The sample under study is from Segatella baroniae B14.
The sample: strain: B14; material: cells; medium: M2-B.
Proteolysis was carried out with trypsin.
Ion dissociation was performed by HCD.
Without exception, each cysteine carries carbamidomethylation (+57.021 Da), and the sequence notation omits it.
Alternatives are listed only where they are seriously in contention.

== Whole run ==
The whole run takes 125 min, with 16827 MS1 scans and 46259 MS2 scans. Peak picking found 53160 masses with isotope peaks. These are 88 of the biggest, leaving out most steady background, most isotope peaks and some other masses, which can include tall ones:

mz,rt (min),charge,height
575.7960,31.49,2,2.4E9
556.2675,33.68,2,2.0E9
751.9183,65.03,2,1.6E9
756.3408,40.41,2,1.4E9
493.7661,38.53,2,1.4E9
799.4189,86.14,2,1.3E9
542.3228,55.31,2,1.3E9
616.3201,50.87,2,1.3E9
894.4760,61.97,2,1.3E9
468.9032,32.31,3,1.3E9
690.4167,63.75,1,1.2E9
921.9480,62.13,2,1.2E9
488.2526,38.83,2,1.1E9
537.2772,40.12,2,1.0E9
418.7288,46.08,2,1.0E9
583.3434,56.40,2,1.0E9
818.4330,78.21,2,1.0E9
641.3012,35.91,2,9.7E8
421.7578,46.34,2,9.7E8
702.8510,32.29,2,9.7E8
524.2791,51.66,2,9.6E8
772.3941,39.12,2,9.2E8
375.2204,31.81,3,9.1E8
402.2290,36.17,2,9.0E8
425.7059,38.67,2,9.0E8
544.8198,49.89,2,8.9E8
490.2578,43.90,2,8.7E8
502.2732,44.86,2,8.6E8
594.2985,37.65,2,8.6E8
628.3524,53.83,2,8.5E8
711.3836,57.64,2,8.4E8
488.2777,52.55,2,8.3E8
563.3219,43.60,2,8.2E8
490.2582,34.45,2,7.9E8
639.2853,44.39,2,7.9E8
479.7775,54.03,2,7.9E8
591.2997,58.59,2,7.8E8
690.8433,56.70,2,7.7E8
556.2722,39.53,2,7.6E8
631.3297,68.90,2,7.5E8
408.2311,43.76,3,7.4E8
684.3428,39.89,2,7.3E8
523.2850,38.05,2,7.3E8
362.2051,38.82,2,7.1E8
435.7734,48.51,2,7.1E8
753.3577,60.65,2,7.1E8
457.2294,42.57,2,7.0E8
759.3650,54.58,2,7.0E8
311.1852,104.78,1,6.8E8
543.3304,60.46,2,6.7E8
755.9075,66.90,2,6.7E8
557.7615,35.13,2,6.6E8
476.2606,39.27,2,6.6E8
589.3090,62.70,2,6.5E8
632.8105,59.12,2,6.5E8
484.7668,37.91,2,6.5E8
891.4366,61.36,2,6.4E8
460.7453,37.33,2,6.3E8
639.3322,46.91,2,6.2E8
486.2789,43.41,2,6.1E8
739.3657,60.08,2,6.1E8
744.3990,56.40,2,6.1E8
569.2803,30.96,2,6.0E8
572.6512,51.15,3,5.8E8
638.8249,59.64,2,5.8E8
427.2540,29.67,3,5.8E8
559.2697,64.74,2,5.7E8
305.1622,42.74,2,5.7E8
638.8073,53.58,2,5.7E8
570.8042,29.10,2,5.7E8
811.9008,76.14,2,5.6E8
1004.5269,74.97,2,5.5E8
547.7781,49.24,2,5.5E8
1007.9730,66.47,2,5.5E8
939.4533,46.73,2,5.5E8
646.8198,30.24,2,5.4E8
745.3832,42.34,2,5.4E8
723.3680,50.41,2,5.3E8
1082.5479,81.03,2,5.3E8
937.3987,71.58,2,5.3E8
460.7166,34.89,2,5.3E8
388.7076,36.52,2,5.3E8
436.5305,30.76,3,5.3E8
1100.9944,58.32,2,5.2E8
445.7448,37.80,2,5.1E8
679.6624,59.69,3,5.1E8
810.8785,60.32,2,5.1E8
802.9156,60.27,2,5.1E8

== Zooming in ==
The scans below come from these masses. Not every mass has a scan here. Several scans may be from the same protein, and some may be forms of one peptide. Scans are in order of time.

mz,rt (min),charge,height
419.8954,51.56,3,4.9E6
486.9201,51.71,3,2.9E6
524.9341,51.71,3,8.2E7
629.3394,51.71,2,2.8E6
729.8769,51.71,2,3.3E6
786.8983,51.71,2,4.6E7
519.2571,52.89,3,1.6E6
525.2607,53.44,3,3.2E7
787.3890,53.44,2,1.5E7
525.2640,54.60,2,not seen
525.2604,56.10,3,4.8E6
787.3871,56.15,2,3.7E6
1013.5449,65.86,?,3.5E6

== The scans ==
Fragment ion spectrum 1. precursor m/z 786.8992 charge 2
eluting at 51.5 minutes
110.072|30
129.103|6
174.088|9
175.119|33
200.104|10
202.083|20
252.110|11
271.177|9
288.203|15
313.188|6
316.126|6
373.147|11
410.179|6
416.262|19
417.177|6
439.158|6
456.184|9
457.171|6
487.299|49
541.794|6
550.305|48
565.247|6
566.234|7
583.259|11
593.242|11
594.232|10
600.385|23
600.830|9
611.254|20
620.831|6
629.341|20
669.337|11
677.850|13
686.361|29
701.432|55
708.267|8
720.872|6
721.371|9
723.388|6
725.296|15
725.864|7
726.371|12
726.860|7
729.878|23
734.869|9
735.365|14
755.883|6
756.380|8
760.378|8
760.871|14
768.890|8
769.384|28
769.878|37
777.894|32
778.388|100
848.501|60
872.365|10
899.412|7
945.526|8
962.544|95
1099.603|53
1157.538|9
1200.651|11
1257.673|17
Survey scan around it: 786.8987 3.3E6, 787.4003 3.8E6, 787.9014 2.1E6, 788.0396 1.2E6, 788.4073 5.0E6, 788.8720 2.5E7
Peak assignments: 175.119: y1+ +R | 288.203: y2+ +L | 416.262: y3+ +Q | 487.299: y4+ +A | 600.385: y5+ +I | 701.432: y6+ +T | 848.501: y7+ +F | 962.544: y8+ +N | 1099.603: y9+ +H | 550.305: y9++ | 1200.651: y10+ +T | 600.830: y10++ | 1257.673: y11+ +G | 629.341: y11++ | 686.361: y12++ +N | 729.878: y13++ +S | 202.083: b2+ +NS | 316.126: b3+ +N | 373.147: b4+ +G | 611.254: b6+ +TH | 725.296: b7+ +N | 872.365: b8+ +F | 1157.538: b11+ +TIA | 271.177: y2-NH3+ | 945.526: y8-NH3+ | 541.794: y9-NH3++ | 620.831: y11-NH3++ | 677.850: y12-NH3++ | 720.872: y13-H2O++ | 721.371: y13-NH3++ | 456.184: b5-H2O+ | 457.171: b5-NH3+ | 593.242: b6-H2O+ | 594.232: b6-NH3+ | 708.267: b7-NH3+ | 174.088: a2+ | 583.259: a6+ | 777.894: p-H2O++ | 778.388: p-NH3++ | 200.104: internal AQ | 252.110: internal HN | 313.188: internal IAQ | 410.179: internal NGTH | 110.072: Imm-H
Candidate sequences:
* NSNGTHNFTIAQLR (confidence 99%)
From: Putative immunoreactive 43 kDa antigen PG32 (PBR_2501, D8DZE1, Segatella baroniae)

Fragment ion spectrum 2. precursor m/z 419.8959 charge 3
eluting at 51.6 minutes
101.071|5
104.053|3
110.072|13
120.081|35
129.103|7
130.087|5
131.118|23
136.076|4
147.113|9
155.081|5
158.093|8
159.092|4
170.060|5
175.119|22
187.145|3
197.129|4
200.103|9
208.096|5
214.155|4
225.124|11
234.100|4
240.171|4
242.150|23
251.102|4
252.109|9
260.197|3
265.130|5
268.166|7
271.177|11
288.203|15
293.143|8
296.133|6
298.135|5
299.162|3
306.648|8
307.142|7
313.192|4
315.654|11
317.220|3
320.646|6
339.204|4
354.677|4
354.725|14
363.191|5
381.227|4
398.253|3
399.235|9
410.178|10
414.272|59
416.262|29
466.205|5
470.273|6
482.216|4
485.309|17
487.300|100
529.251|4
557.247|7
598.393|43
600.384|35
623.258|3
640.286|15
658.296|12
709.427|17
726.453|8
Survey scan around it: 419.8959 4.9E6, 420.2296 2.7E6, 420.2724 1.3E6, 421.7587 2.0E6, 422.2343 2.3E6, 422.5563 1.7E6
Against scan 1, this peptide measures about 315.12 Da lighter. The peaks in common include that scan's y1+, y2+, y3+, y4+ and y5+. Moved by the same mass: that scan's b6+ to 296.133 (b3+ here), b7+ to 410.178 (b4+ here), b8+ to 557.247 (b5+ here).
Peak assignments: 175.119: y1+ +R | 288.203: y2+ +L | 416.262: y3+ +Q | 487.300: y4+ +A | 600.384: y5+ +I | 296.133: b3+ +GTH | 410.178: b4+ +N | 557.247: b5+ +F | 658.296: b6+ +T | 158.093: y1-NH3+ | 271.177: y2-NH3+ | 398.253: y3-H2O+ | 399.235: y3-NH3+ | 470.273: y4-NH3+ | 640.286: b6-H2O+ | 320.646: b6-H2O++ | 529.251: a5+ | 200.103: internal AQ | 214.155: internal QL-CO | 242.150: internal QL | 252.109: internal HN | 101.071: Imm-Q | 110.072: Imm-H | 120.081: Imm-F
Candidate sequences:
* GTHNFTIAQLR (confidence 99%)
From: Putative immunoreactive 43 kDa antigen PG32 (PBR_2501, D8DZE1, Segatella baroniae)

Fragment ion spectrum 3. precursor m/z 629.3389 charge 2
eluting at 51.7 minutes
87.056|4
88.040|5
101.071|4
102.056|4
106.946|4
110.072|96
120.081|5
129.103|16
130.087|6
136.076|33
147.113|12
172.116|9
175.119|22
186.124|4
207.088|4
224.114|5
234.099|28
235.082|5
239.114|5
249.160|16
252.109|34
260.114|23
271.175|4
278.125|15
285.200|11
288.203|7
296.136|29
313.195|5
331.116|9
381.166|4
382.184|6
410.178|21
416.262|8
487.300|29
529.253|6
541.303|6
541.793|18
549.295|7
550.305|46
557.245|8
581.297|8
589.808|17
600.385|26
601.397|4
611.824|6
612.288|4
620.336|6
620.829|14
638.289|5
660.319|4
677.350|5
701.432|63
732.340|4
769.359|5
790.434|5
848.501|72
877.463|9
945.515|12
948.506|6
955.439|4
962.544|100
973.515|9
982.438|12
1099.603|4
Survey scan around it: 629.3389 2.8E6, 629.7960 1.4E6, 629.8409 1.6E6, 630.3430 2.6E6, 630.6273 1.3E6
Same neutral mass as scan 2, in a different charge state and at about the same time. The peaks in common include scan 2's b3+, b4+, b5+, y1+, y2+, y3+, y4+ and y5+.
Peak assignments: 175.119: y1+ +R | 288.203: y2+ +L | 416.262: y3+ +Q | 487.300: y4+ +A | 600.385: y5+ +I | 701.432: y6+ +T | 848.501: y7+ +F | 962.544: y8+ +N | 1099.603: y9+ +H | 550.305: y9++ | 296.136: b3+ +GTH | 410.178: b4+ +N | 557.245: b5+ +F | 271.175: y2-NH3+ | 945.515: y8-NH3+ | 541.303: y9-H2O++ | 541.793: y9-NH3++ | 278.125: b3-H2O+ | 382.184: a4+ | 529.253: a5+ | 620.336: p-H2O++ | 620.829: p-NH3++ | 224.114: internal HN-CO | 239.114: internal TH | 252.109: internal HN | 87.056: Imm-N | 101.071: Imm-Q | 110.072: Imm-H | 120.081: Imm-F
Candidate sequences:
* GTHNFTIAQLR (confidence 99%)
From: Putative immunoreactive 43 kDa antigen PG32 (PBR_2501, D8DZE1, Segatella baroniae)

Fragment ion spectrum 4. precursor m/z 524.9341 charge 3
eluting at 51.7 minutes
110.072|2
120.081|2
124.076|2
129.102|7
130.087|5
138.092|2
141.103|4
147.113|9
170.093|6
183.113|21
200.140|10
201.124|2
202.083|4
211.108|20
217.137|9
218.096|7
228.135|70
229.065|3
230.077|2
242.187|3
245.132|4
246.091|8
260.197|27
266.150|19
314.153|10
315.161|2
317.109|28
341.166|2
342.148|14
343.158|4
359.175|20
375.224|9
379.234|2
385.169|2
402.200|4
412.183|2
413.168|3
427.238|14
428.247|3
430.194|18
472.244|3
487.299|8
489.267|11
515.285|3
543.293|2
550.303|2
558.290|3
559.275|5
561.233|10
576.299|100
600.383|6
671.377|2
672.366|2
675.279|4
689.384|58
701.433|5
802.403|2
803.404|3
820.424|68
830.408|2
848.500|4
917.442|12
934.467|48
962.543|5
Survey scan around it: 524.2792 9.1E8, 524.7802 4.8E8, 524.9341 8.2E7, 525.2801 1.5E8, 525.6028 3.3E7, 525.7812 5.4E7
The same neutral mass as scan 1, at another charge and at about the same time. Shared peaks include scan 1's b2+, y4+, y5+, y6+, y7+, y8+ and y9++.
Peak assignments: 487.299: y4+ | 600.383: y5+ +I | 701.433: y6+ +T | 848.500: y7+ +F | 962.543: y8+ +N | 550.303: y9++ +H | 202.083: b2+ +NS | 110.072: Imm-H | 120.081: Imm-F
Candidate sequences:
* NSNGTHNFTIAQLR (confidence 90%)
From: Putative immunoreactive 43 kDa antigen PG32 (PBR_2501, D8DZE1, Segatella baroniae)
Probable co-eluting peptide: INMISNDLK (2+, m/z 524.28): 147.113: y1+ | 228.135: b2+ | 260.197: y2+ | 359.175: b3+ | 375.224: y3+ | 489.267: y4+ | 576.299: y5+ | 689.384: y6+ | 820.424: y7+ | 934.467: y8+

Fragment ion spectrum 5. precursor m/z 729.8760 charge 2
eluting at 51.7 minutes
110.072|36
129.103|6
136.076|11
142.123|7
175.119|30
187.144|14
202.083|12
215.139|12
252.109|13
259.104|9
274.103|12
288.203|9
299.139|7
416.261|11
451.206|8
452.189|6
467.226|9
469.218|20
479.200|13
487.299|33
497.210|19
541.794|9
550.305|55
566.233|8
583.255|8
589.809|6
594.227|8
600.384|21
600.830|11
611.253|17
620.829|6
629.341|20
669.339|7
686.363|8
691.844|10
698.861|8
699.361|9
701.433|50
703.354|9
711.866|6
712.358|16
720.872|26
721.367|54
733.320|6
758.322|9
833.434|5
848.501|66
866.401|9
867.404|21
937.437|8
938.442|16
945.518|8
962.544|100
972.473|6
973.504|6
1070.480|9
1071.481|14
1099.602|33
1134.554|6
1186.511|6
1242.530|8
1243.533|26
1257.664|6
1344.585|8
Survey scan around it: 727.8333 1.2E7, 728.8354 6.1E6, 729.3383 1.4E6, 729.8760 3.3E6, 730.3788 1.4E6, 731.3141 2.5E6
Against scan 4, the neutral mass is about 114.04 Da lighter. The two peak together, so the shorter may have broken off the longer in the ion source. Recurring here: that scan's y4+, y5+, y6+, y7+, y8+ and y9++.
Peak assignments: 175.119: y1+ +R | 288.203: y2+ +L | 416.261: y3+ +Q | 487.299: y4+ +A | 600.384: y5+ +I | 701.433: y6+ +T | 848.501: y7+ +F | 962.544: y8+ +N | 1099.602: y9+ +H | 550.305: y9++ | 600.830: y10++ +T | 1257.664: y11+ +G | 629.341: y11++ | 686.363: y12++ +N | 202.083: b2+ +SN | 259.104: b3+ +G | 497.210: b5+ +TH | 611.253: b6+ +N | 758.322: b7+ +F | 945.518: y8-NH3+ | 541.794: y9-NH3++ | 620.829: y11-NH3++ | 479.200: b5-H2O+ | 594.227: b6-NH3+ | 469.218: a5+ | 583.255: a6+ | 720.872: p-H2O++ | 721.367: p-NH3++ | 187.144: internal TI-CO | 215.139: internal TI | 252.109: internal HN | 110.072: Imm-H
Candidate sequences:
* SNGTHNFTIAQLR (confidence 99%)
From: Putative immunoreactive 43 kDa antigen PG32 (PBR_2501, D8DZE1, Segatella baroniae)

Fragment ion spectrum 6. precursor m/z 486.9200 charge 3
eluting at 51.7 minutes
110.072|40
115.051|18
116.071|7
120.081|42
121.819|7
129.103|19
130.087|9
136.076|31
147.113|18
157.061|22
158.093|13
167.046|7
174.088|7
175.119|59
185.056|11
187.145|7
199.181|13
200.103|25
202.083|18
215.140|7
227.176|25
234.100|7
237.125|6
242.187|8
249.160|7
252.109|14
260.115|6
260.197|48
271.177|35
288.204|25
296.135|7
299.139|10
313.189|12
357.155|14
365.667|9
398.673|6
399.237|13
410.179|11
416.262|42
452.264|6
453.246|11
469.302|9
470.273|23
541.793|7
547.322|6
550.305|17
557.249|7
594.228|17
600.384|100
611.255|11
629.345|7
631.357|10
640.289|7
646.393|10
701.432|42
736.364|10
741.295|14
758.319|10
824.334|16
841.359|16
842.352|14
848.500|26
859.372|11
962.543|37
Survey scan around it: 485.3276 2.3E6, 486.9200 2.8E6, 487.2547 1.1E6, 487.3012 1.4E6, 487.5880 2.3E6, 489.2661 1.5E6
Same neutral mass as scan 5, at another charge and at about the same time. The peaks in common include scan 5's y2+, y3+, y5+, y6+, y7+, y8+, y9++ and y11++.
Peak assignments: 175.119: y1+ +R | 288.204: y2+ +L | 416.262: y3+ +Q | 600.384: y5+ +IA | 701.432: y6+ +T | 848.500: y7+ +F | 962.543: y8+ +N | 550.305: y9++ +H | 629.345: y11++ +GT | 202.083: b2+ +SN | 611.255: b6+ | 758.319: b7+ +F | 859.372: b8+ +T | 158.093: y1-NH3+ | 271.177: y2-NH3+ | 399.237: y3-NH3+ | 470.273: y4-NH3+ | 541.793: y9-NH3++ | 185.056: b2-NH3+ | 594.228: b6-NH3+ | 741.295: b7-NH3+ | 841.359: b8-H2O+ | 842.352: b8-NH3+ | 174.088: a2+ | 187.145: internal TI-CO | 200.103: internal AQ | 215.140: internal TI | 252.109: internal HN | 296.135: internal GTH | 313.189: internal IAQ | 410.179: internal NGTH | 110.072: Imm-H | 120.081: Imm-F
Candidate sequences:
* SNGTHNFTIAQLR (confidence 99%)
From: Putative immunoreactive 43 kDa antigen PG32 (PBR_2501, D8DZE1, Segatella baroniae)

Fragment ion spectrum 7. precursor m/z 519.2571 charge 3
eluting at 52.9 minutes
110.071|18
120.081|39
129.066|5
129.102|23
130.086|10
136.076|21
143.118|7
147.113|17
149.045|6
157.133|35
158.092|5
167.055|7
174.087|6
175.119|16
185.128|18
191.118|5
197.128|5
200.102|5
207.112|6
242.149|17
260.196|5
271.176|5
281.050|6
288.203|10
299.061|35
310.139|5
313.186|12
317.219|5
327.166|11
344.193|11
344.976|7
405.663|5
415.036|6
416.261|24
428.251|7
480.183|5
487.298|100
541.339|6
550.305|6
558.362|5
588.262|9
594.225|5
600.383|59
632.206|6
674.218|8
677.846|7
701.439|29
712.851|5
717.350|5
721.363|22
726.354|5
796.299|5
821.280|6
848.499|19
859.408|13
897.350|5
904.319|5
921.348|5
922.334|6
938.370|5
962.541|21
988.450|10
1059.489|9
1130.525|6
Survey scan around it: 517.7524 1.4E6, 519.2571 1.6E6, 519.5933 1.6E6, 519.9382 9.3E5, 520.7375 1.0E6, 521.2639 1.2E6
Against scan 4, the neutral mass is about 17.03 Da lighter. Recurring here: scan 4's y4+, y5+, y7+, y8+ and y9++.
Peak assignments: 175.119: y1+ +R | 288.203: y2+ +L | 416.261: y3+ +Q | 487.298: y4+ +A | 600.383: y5+ +I | 848.499: y7+ +FT | 962.541: y8+ +N | 550.305: y9++ +H | 677.846: y12++ +N[Ammonia-loss]GT | 721.363: y13++ +S | 594.225: b6+ | 158.092: y1-NH3+ | 271.176: y2-NH3+ | 712.851: y13-NH3++ | 938.370: b9-H2O+ | 174.087: a2+ | 157.133: internal IA-CO | 185.128: internal IA | 200.102: internal AQ | 242.149: internal QL | 313.186: internal IAQ | 110.071: Imm-H | 120.081: Imm-F
Candidate sequences:
* NSN[Ammonia-loss]GTHNFTIAQLR (confidence 70%)
From: Putative immunoreactive 43 kDa antigen PG32 (PBR_2501, D8DZE1, Segatella baroniae), if the peptide is right

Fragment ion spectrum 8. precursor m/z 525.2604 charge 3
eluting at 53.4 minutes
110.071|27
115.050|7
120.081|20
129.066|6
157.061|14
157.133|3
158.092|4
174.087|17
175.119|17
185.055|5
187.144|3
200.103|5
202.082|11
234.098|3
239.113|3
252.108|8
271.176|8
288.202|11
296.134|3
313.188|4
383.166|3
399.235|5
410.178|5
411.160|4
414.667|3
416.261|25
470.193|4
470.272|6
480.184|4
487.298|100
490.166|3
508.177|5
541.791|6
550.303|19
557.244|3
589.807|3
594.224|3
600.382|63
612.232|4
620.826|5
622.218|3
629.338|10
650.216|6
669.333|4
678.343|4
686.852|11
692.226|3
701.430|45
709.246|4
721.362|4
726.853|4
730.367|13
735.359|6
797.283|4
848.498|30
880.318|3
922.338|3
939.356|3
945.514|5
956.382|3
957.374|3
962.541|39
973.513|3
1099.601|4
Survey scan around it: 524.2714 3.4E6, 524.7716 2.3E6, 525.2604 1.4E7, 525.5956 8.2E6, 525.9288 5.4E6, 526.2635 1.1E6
Compared with scan 1, this peptide measures about 0.98 Da heavier. Shared peaks include that scan's y4+, y5+, y6+, y7+, y8+, y9+, y9++ and y11++. Moved by the same mass, divided by the ion's charge: scan 1's b6+ to 612.232, y12++ to 686.852, y13++ to 730.367.
Peak assignments: 175.119: y1+ +R | 288.202: y2+ +L | 416.261: y3+ +Q | 487.298: y4+ +A | 600.382: y5+ +I | 701.430: y6+ +T | 848.498: y7+ +F | 962.541: y8+ +N | 1099.601: y9+ +H | 550.303: y9++ | 629.338: y11++ +GT | 686.852: y12++ +N[Deamidated] | 730.367: y13++ +S | 202.082: b2+ +NS | 612.232: b6+ | 158.092: y1-NH3+ | 271.176: y2-NH3+ | 399.235: y3-NH3+ | 470.272: y4-NH3+ | 945.514: y8-NH3+ | 541.791: y9-NH3++ | 620.826: y11-NH3++ | 678.343: y12-NH3++ | 721.362: y13-H2O++ | 185.055: b2-NH3+ | 594.224: b6-H2O+ | 709.246: b7-NH3+ | 956.382: b9-H2O+ | 957.374: b9-NH3+ | 174.087: a2+ | 200.103: internal AQ | 239.113: internal TH | 252.108: internal HN | 296.134: internal GTH | 313.188: internal IAQ | 410.178: internal GTHN | 411.160: internal N[Deamidated]GTH | 110.071: Imm-H | 120.081: Imm-F
Candidate sequences:
* NSN[Deamidated]GTHNFTIAQLR (confidence 99%)
From: Putative immunoreactive 43 kDa antigen PG32 (PBR_2501, D8DZE1, Segatella baroniae)

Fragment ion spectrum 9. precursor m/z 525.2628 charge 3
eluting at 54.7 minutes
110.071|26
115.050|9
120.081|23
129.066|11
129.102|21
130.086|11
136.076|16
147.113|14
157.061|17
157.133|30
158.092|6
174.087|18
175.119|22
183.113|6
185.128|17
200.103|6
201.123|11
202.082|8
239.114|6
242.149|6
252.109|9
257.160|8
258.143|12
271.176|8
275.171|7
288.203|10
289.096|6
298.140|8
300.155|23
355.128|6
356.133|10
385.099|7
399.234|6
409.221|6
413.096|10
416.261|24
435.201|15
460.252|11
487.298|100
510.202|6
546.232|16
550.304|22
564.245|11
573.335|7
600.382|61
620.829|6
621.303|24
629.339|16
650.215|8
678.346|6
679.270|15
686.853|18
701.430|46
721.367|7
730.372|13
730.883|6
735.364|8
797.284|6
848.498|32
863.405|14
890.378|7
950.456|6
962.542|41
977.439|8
Same precursor as scan 8. The peaks in common include scan 8's y5+, y6+, y7+, y8+, y9++, y11++, y12++ and y13++.
Peak assignments: 175.119: y1+ +R | 288.203: y2+ +L | 416.261: y3+ +Q | 487.298: y4+ +A | 600.382: y5+ +I | 701.430: y6+ +T | 848.498: y7+ +F | 962.542: y8+ +N | 550.304: y9++ +H | 629.339: y11++ +GT | 686.853: y12++ +N[Deamidated] | 730.372: y13++ +S | 202.082: b2+ +NS | 158.092: y1-NH3+ | 271.176: y2-NH3+ | 399.234: y3-NH3+ | 620.829: y11-NH3++ | 721.367: y13-H2O++ | 355.128: b7-NH3++ | 174.087: a2+ | 157.133: internal IA-CO | 185.128: internal IA | 200.103: internal AQ | 239.114: internal TH | 242.149: internal QL | 252.109: internal HN | 110.071: Imm-H | 120.081: Imm-F
Candidate sequences:
* NSN[Deamidated]GTHNFTIAQLR (confidence 99%)
From: Putative immunoreactive 43 kDa antigen PG32 (PBR_2501, D8DZE1, Segatella baroniae)

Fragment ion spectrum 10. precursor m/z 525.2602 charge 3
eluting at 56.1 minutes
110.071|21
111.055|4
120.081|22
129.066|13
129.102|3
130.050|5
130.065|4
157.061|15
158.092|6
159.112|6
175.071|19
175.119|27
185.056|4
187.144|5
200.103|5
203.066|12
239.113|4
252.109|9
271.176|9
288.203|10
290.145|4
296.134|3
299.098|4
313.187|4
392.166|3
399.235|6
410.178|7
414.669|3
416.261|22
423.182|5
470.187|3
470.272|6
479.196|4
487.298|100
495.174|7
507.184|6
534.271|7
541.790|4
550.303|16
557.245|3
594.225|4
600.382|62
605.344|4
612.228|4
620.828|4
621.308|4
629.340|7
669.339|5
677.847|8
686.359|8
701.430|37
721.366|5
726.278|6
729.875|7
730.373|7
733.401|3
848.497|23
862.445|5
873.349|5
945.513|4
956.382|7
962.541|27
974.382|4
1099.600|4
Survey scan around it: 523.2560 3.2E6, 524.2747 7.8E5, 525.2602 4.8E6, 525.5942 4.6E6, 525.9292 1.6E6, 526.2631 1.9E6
Same precursor as scan 8, but 3 min later. A modification may sit on another residue here, which would move the fragments between the two sites. Shared peaks include scan 8's y4+, y5+, y6+, y7+, y8+, y9+, y9++ and y11++.
Peak assignments: 175.119: y1+ +R | 288.203: y2+ +L | 416.261: y3+ +Q | 487.298: y4+ +A | 600.382: y5+ +I | 701.430: y6+ +T | 848.497: y7+ +F | 962.541: y8+ +N | 1099.600: y9+ +H | 550.303: y9++ | 629.340: y11++ +GT | 686.359: y12++ +N | 729.875: y13++ +S | 203.066: b2+ +N[Deamidated]S | 726.278: b7+ | 873.349: b8+ +F | 158.092: y1-NH3+ | 271.176: y2-NH3+ | 399.235: y3-NH3+ | 470.272: y4-NH3+ | 945.513: y8-NH3+ | 541.790: y9-NH3++ | 620.828: y11-NH3++ | 677.847: y12-NH3++ | 721.366: y13-NH3++ | 185.056: b2-H2O+ | 299.098: b3-H2O+ | 594.225: b6-H2O+ | 956.382: b9-H2O+ | 175.071: a2+ | 200.103: internal AQ | 239.113: internal TH | 252.109: internal HN | 296.134: internal GTH | 313.187: internal IAQ | 410.178: internal NGTH | 110.071: Imm-H | 120.081: Imm-F | 730.373: y13++ isotope
Candidate sequences:
* N[Deamidated]SNGTHNFTIAQLR (confidence 98%)
From: Putative immunoreactive 43 kDa antigen PG32 (PBR_2501, D8DZE1, Segatella baroniae)

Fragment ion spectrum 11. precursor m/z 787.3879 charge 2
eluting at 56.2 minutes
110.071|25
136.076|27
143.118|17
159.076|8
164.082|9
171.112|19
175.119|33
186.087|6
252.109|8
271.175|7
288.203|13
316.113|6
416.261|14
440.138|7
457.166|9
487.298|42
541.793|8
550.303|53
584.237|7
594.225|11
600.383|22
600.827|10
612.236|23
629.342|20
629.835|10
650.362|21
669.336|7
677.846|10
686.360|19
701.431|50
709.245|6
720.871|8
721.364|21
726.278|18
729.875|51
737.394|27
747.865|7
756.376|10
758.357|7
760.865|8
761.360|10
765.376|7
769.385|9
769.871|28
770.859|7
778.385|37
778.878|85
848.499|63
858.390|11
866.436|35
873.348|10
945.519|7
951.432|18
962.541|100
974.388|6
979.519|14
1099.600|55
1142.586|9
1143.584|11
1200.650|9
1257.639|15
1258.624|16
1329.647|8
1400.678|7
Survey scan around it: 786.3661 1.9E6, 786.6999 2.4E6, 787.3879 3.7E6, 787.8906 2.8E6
The same neutral mass as scan 8, in a different charge state, but 3 min later. A modification may sit on another residue here, which would move the fragments between the two sites. Shared peaks include scan 8's y4+, y5+, y6+, y7+, y8+, y9+, y9++ and y11++.
Peak assignments: 175.119: y1+ +R | 288.203: y2+ +L | 416.261: y3+ +Q | 487.298: y4+ +A | 600.383: y5+ +I | 701.431: y6+ +T | 848.499: y7+ +F | 962.541: y8+ +N | 1099.600: y9+ +H | 550.303: y9++ | 1200.650: y10+ +T | 600.827: y10++ | 629.342: y11++ +G | 686.360: y12++ +N | 729.875: y13++ +S | 612.236: b6+ | 726.278: b7+ +N | 873.348: b8+ +F | 974.388: b9+ +T | 271.175: y2-NH3+ | 945.519: y8-NH3+ | 541.793: y9-NH3++ | 677.846: y12-NH3++ | 720.871: y13-H2O++ | 721.364: y13-NH3++ | 457.166: b5-H2O+ | 594.225: b6-H2O+ | 584.237: a6+ | 778.385: p-H2O++ | 778.878: p-NH3++ | 159.076: internal GT | 252.109: internal HN | 110.071: Imm-H
Candidate sequences:
* N[Deamidated]SNGTHNFTIAQLR (confidence 99%)
From: Putative immunoreactive 43 kDa antigen PG32 (PBR_2501, D8DZE1, Segatella baroniae)

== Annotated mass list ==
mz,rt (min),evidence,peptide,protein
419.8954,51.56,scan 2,GTHNFTIAQLR,Putative immunoreactive 43 kDa antigen PG32 (D8DZE1)
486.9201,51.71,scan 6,SNGTHNFTIAQLR,Putative immunoreactive 43 kDa antigen PG32 (D8DZE1)
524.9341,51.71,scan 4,NSNGTHNFTIAQLR,Putative immunoreactive 43 kDa antigen PG32 (D8DZE1)
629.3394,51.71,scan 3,GTHNFTIAQLR,Putative immunoreactive 43 kDa antigen PG32 (D8DZE1)
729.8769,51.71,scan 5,SNGTHNFTIAQLR,Putative immunoreactive 43 kDa antigen PG32 (D8DZE1)
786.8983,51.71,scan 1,NSNGTHNFTIAQLR,Putative immunoreactive 43 kDa antigen PG32 (D8DZE1)
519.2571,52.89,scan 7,NSN[Ammonia-loss]GTHNFTIAQLR (uncertain),"Putative immunoreactive 43 kDa antigen PG32 (D8DZE1), if the peptide is right"
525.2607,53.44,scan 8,NSN[Deamidated]GTHNFTIAQLR,Putative immunoreactive 43 kDa antigen PG32 (D8DZE1)
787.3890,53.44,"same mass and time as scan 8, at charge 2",NSN[Deamidated]GTHNFTIAQLR,Putative immunoreactive 43 kDa antigen PG32 (D8DZE1)
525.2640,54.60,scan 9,NSN[Deamidated]GTHNFTIAQLR,Putative immunoreactive 43 kDa antigen PG32 (D8DZE1)
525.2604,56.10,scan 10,N[Deamidated]SNGTHNFTIAQLR,Putative immunoreactive 43 kDa antigen PG32 (D8DZE1)
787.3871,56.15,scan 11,N[Deamidated]SNGTHNFTIAQLR,Putative immunoreactive 43 kDa antigen PG32 (D8DZE1)
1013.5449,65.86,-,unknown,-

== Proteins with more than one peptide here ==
- Scans 1, 2, 3, 4, 5, 6, 8, 9, 10 and 11: 3 peptides of Putative immunoreactive 43 kDa antigen PG32 (PBR_2501, D8DZE1, Segatella baroniae). These scans cover residues 203-216 of its 378 residues. Scan 7 may belong here too.